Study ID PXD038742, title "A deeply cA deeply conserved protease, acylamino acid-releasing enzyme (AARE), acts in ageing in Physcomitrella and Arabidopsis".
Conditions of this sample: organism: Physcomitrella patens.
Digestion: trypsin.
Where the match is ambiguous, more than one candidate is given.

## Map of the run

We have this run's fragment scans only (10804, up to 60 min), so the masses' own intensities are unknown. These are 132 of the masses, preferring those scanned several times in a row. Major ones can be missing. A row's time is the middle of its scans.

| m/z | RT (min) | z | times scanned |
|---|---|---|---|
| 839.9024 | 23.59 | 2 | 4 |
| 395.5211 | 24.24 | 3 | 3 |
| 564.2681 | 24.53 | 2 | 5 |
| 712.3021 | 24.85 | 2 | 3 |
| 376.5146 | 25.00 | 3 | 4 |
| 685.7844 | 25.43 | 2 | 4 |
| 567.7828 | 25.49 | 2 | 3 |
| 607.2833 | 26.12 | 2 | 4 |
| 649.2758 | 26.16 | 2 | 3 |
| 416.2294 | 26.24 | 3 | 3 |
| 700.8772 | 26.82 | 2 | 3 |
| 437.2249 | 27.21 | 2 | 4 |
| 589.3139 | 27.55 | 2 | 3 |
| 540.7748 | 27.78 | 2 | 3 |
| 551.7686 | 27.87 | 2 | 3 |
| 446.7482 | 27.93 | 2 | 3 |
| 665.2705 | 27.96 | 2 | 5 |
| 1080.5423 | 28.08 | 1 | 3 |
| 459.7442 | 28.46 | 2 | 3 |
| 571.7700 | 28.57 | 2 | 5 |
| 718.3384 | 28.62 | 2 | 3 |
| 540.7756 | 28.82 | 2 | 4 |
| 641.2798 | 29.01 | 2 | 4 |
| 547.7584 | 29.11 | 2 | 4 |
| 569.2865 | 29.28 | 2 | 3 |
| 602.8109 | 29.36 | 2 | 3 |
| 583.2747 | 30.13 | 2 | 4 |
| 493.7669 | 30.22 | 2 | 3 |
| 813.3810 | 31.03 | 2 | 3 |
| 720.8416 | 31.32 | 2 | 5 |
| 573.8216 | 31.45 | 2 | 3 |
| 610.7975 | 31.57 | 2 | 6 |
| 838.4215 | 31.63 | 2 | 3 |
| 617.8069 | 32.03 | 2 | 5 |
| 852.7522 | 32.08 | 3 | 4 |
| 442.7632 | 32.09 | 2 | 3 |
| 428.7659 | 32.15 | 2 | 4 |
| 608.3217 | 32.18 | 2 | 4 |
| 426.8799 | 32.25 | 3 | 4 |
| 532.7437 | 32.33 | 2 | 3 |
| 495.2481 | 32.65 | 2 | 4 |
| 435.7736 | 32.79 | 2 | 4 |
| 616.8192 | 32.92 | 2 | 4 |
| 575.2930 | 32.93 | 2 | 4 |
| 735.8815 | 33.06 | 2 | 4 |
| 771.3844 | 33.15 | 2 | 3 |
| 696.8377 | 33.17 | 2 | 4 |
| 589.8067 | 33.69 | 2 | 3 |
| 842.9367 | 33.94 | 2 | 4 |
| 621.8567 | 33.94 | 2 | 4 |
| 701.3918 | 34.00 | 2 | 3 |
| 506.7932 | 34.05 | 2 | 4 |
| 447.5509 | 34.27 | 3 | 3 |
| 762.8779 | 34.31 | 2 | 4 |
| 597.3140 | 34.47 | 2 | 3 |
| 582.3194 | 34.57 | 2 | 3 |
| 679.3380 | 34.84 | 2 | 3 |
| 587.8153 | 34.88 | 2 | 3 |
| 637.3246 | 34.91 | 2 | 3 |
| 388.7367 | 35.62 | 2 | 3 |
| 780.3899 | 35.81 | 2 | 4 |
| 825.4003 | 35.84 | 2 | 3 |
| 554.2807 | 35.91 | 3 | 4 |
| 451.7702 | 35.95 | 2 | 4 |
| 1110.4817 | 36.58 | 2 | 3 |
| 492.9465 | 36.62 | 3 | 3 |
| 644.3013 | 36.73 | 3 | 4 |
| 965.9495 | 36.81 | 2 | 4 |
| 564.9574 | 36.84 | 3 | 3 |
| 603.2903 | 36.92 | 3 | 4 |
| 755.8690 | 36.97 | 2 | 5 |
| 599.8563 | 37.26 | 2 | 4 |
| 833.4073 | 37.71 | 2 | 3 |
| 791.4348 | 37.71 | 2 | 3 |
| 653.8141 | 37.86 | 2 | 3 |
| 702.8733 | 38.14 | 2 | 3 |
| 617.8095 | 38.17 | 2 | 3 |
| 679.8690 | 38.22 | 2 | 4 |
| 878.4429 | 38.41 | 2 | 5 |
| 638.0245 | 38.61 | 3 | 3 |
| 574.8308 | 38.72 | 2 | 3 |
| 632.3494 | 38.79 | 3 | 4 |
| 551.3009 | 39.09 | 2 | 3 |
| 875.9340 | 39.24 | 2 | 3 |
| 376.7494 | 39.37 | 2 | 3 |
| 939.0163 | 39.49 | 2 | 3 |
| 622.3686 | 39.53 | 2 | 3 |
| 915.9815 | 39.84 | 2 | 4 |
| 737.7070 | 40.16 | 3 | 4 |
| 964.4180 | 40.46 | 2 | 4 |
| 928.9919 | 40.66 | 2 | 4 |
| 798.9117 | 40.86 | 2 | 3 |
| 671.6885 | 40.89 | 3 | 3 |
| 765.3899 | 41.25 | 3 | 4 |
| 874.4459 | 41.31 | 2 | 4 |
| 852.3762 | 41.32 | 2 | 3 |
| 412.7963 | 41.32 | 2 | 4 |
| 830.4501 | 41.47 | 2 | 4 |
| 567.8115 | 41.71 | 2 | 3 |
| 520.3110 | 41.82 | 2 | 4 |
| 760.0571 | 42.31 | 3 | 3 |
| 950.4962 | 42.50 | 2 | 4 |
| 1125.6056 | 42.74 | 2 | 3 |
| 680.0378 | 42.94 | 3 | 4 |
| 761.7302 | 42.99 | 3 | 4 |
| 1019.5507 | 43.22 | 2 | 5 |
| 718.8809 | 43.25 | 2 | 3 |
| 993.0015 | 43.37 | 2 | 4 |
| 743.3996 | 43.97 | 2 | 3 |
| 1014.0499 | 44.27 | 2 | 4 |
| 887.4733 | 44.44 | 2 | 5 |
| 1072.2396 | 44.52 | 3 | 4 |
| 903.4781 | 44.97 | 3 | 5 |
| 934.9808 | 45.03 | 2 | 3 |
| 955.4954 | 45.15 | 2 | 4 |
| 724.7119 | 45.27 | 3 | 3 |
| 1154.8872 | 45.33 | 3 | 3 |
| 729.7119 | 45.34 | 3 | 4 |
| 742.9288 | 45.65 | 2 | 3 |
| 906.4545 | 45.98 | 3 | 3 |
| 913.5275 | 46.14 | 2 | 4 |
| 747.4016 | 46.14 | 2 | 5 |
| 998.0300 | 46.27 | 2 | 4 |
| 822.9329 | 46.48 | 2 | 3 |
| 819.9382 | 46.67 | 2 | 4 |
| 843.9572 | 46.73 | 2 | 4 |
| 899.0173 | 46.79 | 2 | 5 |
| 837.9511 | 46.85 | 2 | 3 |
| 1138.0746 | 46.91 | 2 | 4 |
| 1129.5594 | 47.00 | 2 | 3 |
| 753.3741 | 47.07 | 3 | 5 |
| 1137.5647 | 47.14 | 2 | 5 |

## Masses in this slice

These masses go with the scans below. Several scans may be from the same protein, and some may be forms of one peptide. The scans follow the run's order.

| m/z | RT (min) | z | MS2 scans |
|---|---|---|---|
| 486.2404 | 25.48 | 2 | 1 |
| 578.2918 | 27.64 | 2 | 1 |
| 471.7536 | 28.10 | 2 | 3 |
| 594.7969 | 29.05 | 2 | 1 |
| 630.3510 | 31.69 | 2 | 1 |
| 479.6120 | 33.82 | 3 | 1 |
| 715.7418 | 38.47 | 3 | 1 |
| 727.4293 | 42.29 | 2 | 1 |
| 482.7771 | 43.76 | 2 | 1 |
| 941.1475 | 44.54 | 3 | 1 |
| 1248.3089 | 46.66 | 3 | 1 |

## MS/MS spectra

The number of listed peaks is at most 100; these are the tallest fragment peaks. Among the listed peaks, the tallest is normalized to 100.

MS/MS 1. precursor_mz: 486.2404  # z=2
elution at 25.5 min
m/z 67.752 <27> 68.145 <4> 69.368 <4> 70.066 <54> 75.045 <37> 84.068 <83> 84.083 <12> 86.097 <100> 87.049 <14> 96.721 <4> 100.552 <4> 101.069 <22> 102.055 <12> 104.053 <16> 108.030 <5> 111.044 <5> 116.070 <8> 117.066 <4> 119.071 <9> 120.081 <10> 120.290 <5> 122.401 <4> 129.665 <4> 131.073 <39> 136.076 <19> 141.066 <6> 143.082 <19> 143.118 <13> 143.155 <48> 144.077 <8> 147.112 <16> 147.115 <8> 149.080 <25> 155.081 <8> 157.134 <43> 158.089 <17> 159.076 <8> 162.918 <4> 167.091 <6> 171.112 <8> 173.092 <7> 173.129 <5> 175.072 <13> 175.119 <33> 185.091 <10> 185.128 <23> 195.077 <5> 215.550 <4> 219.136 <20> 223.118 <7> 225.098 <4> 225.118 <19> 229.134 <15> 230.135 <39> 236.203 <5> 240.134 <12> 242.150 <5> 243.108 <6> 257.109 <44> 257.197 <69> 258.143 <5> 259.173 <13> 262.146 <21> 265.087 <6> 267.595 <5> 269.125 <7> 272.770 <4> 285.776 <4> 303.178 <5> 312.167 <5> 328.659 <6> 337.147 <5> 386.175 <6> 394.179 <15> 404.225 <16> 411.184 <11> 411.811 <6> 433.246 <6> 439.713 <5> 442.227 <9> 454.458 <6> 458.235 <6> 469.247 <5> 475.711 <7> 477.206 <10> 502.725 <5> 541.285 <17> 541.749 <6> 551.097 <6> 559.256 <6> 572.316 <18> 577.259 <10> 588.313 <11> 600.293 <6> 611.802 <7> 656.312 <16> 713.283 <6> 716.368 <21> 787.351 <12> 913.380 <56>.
Best hit: ALMDHTGAR
Estimated probability: 99%
Matched peaks:
ion	m/z
L/I immonium	86.097
M immonium	104.053
a2	157.134
y1	175.119
b2	185.128
y3	303.178
y6^2	328.659
y7^2	394.179
y4	404.225
y5	541.285
y6	656.312
y7	787.351

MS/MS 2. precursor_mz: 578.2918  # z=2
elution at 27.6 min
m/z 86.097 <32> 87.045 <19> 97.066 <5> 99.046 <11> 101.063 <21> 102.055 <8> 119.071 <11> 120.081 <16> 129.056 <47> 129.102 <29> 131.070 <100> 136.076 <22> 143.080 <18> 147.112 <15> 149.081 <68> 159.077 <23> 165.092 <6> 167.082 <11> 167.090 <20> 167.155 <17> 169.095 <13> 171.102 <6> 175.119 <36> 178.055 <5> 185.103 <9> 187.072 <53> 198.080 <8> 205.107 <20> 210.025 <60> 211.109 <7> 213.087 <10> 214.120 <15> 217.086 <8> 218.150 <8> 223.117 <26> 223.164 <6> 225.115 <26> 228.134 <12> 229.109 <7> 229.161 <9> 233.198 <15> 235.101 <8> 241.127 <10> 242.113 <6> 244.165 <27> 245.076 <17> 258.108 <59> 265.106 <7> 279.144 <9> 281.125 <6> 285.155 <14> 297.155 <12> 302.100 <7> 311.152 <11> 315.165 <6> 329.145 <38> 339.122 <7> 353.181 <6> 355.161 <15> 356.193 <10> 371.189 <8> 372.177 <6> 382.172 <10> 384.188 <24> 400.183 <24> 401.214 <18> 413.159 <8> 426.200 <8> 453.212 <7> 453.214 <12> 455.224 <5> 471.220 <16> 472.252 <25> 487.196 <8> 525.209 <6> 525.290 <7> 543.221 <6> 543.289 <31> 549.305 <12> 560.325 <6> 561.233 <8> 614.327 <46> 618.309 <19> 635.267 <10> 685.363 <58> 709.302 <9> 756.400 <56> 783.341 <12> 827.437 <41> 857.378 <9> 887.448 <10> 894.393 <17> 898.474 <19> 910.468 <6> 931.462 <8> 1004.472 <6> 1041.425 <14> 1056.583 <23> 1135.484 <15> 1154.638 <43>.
Best hit: DAAAAAAAAAPER
Estimated probability: 99%
Matched peaks:
ion	m/z
E immonium	102.055
a2	159.077
y1	175.119
b2	187.072
int AAA	214.120
b3	258.108
int AAAA	285.155
b4	329.145
b5-H2O	382.172
y3-NH3	384.188
b5	400.183
y3	401.214
b6-H2O	453.212
y4-NH3	455.224
b6	471.220
y4	472.252
y5	543.289
y6	614.327
y7	685.363
y8	756.400
y9	827.437
y10	898.474

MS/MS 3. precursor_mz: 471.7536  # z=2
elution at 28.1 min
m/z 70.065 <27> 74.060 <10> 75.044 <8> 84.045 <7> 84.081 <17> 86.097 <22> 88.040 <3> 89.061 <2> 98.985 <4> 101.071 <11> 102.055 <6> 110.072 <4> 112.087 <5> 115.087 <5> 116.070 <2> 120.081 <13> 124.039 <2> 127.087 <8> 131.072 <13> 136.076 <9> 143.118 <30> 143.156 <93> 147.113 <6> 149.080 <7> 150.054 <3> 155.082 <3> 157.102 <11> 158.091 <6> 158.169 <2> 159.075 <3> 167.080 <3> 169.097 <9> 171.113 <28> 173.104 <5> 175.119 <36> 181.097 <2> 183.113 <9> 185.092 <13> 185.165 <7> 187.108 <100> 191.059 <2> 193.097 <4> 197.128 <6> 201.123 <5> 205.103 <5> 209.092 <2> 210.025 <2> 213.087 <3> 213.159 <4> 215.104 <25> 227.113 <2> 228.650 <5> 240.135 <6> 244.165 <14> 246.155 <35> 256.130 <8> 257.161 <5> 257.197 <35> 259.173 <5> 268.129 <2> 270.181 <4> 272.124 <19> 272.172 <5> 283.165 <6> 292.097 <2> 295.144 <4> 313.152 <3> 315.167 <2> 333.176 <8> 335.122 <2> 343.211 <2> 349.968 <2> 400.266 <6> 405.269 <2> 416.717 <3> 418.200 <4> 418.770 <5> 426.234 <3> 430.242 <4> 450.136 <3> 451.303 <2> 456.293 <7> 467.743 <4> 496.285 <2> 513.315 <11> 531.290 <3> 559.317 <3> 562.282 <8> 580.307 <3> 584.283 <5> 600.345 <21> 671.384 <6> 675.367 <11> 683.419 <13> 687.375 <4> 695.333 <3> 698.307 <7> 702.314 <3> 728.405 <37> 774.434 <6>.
Best hit: DVGASGPALR
Estimated probability: 99%
Matched peaks:
ion	m/z
P immonium	70.065
L/I immonium	86.097
a1	88.040
R-NH3 immonium	112.087
y1-NH3	158.091
y1	175.119
a2	187.108
b2	215.104
y5^2	257.161
b3	272.124
int ASGP	313.152
int VGAS	315.167
y4	456.293
y5-NH3	496.285
y5	513.315
y6	600.345
y7	671.384
y8	728.405

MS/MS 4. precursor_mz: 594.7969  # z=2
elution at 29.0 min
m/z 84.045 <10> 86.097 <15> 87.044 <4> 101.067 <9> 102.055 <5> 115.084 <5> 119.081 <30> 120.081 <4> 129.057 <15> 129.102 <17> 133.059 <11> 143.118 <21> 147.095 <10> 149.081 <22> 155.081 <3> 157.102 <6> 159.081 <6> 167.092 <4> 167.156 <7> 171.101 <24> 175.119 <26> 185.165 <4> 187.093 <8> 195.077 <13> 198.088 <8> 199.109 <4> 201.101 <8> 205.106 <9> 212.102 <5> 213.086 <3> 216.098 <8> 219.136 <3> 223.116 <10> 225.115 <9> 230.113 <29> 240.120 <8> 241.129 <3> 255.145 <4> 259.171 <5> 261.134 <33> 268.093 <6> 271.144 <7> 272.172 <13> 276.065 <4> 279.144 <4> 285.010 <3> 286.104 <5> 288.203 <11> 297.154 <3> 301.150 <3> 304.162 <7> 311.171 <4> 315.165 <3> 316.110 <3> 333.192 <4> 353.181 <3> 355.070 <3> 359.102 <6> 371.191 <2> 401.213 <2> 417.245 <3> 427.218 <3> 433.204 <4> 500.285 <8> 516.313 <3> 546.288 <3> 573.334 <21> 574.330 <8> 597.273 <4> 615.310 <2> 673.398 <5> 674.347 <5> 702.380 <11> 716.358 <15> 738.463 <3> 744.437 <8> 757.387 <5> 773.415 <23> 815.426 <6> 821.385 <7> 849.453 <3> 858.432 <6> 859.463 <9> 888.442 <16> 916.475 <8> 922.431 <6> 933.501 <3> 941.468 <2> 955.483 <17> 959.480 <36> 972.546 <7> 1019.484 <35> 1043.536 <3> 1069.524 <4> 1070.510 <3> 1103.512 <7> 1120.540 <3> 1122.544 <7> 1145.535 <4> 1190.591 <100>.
Best hit: TQADAEGVEIR
Estimated probability: 99%
Matched peaks:
ion	m/z
E-H2O immonium	84.045
L/I immonium	86.097
E immonium	102.055
y1	175.119
b2-H2O	212.102
b2-NH3	213.086
b2	230.113
y2	288.203
b3	301.150
y3	417.245
y4	516.313
y5	573.334
y6	702.380
y7	773.415
y8	888.442
y9-H2O	941.468
y9	959.480
y10-H2O	1069.524
y10-NH3	1070.510

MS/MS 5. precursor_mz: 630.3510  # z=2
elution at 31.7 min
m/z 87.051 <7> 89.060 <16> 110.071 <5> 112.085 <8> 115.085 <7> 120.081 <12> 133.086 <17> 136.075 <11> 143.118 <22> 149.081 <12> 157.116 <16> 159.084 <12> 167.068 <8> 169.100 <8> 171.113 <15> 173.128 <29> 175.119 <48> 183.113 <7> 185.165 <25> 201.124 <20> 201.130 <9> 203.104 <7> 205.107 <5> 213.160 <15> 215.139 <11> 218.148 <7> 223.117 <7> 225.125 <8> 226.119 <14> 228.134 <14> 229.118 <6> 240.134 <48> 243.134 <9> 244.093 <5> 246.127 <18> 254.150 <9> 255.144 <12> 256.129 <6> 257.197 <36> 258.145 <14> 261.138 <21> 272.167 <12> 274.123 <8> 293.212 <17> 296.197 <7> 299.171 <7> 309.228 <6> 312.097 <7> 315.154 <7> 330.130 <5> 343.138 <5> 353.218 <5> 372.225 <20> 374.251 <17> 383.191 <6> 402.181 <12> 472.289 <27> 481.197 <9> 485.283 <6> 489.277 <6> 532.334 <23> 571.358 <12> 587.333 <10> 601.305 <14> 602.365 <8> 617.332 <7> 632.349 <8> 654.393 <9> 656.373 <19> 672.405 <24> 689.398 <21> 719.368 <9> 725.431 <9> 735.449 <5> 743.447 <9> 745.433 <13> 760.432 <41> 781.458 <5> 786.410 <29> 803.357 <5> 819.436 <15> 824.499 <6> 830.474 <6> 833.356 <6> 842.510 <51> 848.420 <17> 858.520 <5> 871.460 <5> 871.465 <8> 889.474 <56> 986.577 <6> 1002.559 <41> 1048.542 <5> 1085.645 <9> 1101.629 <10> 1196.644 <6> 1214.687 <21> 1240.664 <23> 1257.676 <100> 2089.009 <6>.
Best hit: GTVIEASLDKAR
Estimated probability: 99%
Matched peaks:
ion	m/z
y1	175.119
b3-H2O	240.134
b3	258.145
b4-H2O	353.218
y3	374.251
y4	489.277
y5	602.365
y6	689.398
y7	760.432
y8-H2O	871.465
y8	889.474
y9	1002.559
y10	1101.629

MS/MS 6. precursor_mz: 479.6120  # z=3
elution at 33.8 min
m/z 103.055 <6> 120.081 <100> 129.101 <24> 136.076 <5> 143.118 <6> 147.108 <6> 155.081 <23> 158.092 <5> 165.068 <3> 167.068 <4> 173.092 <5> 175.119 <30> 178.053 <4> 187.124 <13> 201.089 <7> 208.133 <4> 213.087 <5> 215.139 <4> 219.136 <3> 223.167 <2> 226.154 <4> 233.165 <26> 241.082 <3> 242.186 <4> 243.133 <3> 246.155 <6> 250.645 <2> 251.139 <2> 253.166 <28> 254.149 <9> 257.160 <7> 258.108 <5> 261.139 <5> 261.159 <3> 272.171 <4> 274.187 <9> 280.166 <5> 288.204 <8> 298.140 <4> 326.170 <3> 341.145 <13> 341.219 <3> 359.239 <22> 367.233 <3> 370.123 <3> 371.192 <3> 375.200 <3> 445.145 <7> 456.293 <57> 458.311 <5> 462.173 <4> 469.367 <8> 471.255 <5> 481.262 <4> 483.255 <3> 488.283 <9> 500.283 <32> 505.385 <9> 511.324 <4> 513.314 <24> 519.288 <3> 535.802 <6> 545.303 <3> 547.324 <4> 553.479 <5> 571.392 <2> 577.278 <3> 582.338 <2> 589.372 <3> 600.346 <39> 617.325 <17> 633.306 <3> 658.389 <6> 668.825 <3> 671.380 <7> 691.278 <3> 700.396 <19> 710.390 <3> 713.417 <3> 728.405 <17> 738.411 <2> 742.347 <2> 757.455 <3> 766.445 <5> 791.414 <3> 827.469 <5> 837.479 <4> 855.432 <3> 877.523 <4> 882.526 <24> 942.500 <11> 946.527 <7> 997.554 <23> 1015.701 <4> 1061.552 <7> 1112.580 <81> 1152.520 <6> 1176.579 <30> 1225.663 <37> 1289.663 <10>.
Against scan 3, the neutral mass is about 494.32 Da heavier. The peaks in common include that scan's y1, y4, y5, y5^2, y6, y7 and y8. Shifted by that mass: that scan's b3 to 766.445 (b8 here).
Best hit: GPVLKDVGASGPALR
Estimated probability: 99%
Matched peaks:
ion	m/z
b2	155.081
y1-NH3	158.092
y1	175.119
a3	226.154
b3	254.149
y5^2	257.160
y2	288.204
y3	359.239
b4	367.233
y4	456.293
y5	513.314
y11^2	535.802
y6-H2O	582.338
y6	600.346
y7	671.380
y8-H2O	710.390
y8	728.405
b8	766.445
y9	827.469
b9	837.479
y10	942.500
b12-NH3	1061.552

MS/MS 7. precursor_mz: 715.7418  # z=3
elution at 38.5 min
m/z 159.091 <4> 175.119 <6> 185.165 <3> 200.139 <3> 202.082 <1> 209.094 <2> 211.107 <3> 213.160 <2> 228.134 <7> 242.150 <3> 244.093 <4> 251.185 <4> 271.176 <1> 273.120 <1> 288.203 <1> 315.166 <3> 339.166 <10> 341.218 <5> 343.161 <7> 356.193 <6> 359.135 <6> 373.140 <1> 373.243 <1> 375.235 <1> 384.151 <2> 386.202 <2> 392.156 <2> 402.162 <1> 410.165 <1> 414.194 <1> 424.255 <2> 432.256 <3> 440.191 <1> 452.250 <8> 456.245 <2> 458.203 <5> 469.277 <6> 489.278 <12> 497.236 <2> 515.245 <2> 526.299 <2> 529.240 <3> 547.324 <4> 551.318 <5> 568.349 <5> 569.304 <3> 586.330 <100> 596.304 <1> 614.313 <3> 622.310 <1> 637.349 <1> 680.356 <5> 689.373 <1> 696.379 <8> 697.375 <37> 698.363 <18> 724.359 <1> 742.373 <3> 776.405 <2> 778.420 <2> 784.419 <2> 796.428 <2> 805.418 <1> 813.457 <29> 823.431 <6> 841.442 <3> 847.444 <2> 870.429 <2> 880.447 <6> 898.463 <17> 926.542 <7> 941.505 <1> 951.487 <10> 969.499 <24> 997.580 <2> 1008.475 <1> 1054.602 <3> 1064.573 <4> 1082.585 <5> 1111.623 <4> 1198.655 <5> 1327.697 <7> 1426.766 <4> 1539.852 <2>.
Best hit: unidentified

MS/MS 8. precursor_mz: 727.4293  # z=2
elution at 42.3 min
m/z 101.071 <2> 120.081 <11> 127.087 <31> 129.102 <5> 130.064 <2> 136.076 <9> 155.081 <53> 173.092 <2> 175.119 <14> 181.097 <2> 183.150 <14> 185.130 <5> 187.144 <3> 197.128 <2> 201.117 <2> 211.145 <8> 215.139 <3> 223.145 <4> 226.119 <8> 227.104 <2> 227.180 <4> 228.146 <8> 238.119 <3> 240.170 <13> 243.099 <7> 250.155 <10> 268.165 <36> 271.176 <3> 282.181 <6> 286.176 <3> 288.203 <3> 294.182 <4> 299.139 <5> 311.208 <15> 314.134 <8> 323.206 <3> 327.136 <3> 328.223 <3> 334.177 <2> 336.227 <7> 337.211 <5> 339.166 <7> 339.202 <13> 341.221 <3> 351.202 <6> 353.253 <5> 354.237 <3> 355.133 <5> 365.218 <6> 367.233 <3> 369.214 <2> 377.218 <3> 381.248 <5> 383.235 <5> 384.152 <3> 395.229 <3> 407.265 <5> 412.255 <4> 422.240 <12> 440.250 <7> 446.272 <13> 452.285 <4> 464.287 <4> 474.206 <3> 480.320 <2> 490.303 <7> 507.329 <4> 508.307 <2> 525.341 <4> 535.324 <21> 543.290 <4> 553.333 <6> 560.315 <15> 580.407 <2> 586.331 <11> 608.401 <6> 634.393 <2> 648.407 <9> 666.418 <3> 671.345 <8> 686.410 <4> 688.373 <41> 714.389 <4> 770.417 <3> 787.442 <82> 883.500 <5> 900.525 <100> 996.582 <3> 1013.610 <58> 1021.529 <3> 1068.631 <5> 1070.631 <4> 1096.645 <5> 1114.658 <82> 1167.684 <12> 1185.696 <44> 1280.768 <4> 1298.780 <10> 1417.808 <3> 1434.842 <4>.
Best hit: GPLATLLVQNGTLR as its M+1 isotope
Estimated probability: 99%
Matched peaks:
ion	m/z
Q immonium	101.071
a2	127.087
b2	155.081
int AT	173.092
y1	175.119
int PL-CO	183.150
int LA	185.130
int TL-CO	187.144
int TL-H2O	197.128
int PL	211.145
int TL	215.139
a3	240.170
b3-H2O	250.155
b3	268.165
y2-NH3	271.176
int PLA	282.181
int LAT	286.176
y2	288.203
a4	311.208
int TLL	328.223
b4	339.202
int LVQ	341.221
a5	412.255
b5-H2O	422.240
b5	440.250
y4	446.272
a6	525.341
b6-H2O	535.324
y5-NH3	543.290
b6	553.333
y5	560.315
b7-H2O	648.407
b7	666.418
y6-NH3	671.345
y6	688.373
y7-NH3	770.417
y7	787.442
y8-NH3	883.500
y8	900.525
y9-NH3	996.582
y9	1013.610
y10-H2O	1096.645
y10	1114.658
y11-H2O	1167.684
y11	1185.696
y12-H2O	1280.768
y12	1298.780

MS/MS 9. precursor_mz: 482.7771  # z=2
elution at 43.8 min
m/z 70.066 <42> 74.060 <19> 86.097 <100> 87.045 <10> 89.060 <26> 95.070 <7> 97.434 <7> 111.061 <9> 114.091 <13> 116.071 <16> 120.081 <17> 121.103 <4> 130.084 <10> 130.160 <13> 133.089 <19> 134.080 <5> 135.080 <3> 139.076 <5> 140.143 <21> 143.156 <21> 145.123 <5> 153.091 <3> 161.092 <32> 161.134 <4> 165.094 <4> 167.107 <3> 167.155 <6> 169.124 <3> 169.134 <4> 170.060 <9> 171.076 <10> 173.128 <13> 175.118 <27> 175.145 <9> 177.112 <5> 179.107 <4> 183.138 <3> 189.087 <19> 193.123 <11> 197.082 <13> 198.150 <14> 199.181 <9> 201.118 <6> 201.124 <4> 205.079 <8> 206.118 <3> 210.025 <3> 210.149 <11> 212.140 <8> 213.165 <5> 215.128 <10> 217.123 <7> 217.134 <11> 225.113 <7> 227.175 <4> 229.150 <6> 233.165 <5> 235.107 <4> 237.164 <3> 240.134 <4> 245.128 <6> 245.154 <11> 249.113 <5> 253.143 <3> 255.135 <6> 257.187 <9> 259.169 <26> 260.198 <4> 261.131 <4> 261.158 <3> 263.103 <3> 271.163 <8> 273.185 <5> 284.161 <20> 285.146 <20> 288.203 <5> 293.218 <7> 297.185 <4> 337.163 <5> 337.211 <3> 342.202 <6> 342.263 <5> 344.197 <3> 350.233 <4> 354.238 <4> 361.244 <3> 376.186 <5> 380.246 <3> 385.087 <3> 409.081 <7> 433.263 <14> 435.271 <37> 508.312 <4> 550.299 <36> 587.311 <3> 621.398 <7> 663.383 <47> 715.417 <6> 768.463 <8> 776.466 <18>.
Best hit: TSLLDFIR
Estimated probability: 99%
Matched peaks:
ion	m/z
a1	74.060
L/I immonium	86.097
F immonium	120.081
a2	161.092
b2-H2O	171.076
y1	175.118
b2	189.087
b3-H2O	284.161
y2	288.203
int LLD	342.202
int LDF	376.186
y3	435.271
y4	550.299
y5	663.383
y6	776.466

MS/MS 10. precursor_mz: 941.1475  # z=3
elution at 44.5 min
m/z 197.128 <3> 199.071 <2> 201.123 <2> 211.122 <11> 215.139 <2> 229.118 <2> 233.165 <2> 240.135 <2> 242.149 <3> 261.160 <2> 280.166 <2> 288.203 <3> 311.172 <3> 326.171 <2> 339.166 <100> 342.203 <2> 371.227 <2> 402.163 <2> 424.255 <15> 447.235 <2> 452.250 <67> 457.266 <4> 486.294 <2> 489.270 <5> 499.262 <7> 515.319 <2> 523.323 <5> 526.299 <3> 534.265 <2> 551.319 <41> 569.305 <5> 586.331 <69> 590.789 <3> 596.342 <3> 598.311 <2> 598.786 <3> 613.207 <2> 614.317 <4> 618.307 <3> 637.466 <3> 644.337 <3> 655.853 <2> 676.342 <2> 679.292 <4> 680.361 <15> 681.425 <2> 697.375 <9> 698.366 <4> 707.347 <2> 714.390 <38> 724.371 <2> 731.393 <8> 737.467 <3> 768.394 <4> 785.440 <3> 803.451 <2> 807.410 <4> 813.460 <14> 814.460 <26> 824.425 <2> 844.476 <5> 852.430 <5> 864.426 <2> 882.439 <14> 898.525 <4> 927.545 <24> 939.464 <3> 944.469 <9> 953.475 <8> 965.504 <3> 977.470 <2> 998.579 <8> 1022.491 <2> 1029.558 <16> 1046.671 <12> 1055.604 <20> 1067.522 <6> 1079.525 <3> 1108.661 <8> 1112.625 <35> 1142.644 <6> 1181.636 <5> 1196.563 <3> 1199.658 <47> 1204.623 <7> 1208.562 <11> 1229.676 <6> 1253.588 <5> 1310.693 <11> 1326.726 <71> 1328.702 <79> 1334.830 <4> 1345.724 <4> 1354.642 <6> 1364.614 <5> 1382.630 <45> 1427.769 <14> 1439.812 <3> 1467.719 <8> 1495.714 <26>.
Best hit: SSPARPQQSQEGEIPSLGQILENVEK
Estimated probability: 99%
Matched peaks:
ion	m/z
int SQEG	402.163
y4	489.270
b5	499.262
b10^2	534.265
int PSLGQI	596.342
b11^2	598.786
y5	618.307
b7-NH3	707.347
b7	724.371
y6	731.393
y7	844.476
b8	852.430
b9	939.464
y9	1029.558
b10	1067.522
y10	1142.644
b11	1196.563
y11	1229.676
b12	1253.588
y12	1326.726
a13	1354.642
b13-H2O	1364.614
b13	1382.630
y13	1439.812
a14	1467.719
b14	1495.714

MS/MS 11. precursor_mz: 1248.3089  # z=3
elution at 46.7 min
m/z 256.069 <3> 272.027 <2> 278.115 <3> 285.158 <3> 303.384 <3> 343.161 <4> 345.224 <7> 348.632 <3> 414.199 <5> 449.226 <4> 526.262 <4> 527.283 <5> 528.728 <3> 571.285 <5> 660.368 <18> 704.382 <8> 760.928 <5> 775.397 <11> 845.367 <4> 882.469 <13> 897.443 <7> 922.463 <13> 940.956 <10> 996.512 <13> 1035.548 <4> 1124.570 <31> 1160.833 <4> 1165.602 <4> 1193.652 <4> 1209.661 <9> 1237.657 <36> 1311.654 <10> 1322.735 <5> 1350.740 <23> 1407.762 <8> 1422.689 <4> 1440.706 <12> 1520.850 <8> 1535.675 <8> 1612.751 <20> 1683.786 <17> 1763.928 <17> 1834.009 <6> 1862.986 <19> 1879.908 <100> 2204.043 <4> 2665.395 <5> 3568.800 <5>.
Best hit: VDEARPSAAVQILGLNEVPVAGDEFEIFDSLDVAR as its M+1 isotope
Estimated probability: 99%
Matched peaks:
ion	m/z
int GLN	285.158
int NEV	343.161
y3	345.224
int GLNE	414.199
b9^2	449.226
b5	571.285
y6	660.368
b14^2	704.382
b15^2	760.928
y7	775.397
b17^2	882.469
b9	897.443
y8	922.463
b10	996.512
y9	1035.548
b11	1124.570
a12	1209.661
b12	1237.657
y11	1311.654
b13	1350.740
b14	1407.762
y12-H2O	1422.689
y12	1440.706
b15	1520.850
y14	1612.751
y15	1683.786
b17	1763.928
b18	1862.986
y17	1879.908
y20-H2O	2204.043

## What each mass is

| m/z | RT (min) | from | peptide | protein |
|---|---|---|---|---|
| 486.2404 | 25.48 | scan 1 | ALMDHTGAR | Translation initiation factor IF-2, chloroplastic (A0A2K1L9I7) |
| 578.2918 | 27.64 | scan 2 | DAAAAAAAAAPER | Translation initiation factor IF-2, chloroplastic (A0A2K1L9I7) |
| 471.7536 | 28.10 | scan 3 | DVGASGPALR | Translation initiation factor IF-2, chloroplastic (A0A2K1L9I7) |
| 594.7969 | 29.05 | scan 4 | TQADAEGVEIR | Translation initiation factor IF-2, chloroplastic (A0A2K1L9I7) |
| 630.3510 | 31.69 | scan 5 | GTVIEASLDKAR | Translation initiation factor IF-2, chloroplastic (A0A2K1L9I7) |
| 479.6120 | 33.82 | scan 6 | GPVLKDVGASGPALR | Translation initiation factor IF-2, chloroplastic (A0A2K1L9I7) |
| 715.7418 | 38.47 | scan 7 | not assigned | - |
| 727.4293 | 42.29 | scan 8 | GPLATLLVQNGTLR as its M+1 isotope | Translation initiation factor IF-2, chloroplastic (A0A2K1L9I7) |
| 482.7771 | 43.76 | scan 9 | TSLLDFIR | Translation initiation factor IF-2, chloroplastic (A0A2K1L9I7) |
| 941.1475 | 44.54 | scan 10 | SSPARPQQSQEGEIPSLGQILENVEK | Translation initiation factor IF-2, chloroplastic (A0A2K1L9I7) |
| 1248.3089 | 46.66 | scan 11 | VDEARPSAAVQILGLNEVPVAGDEFEIFDSLDVAR as its M+1 isotope | Translation initiation factor IF-2, chloroplastic (A0A2K1L9I7) |

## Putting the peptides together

- Scans 1, 2, 3, 4, 5, 6, 8, 9, 10 and 11: 10 peptides of Translation initiation factor IF-2, chloroplastic (LOC112289389, A0A2K1L9I7, Physcomitrium patens). These scans cover residues 215-240, 287-299, 348-362, 590-597, 756-781, 797-840 and 953-963 of its 1104 residues.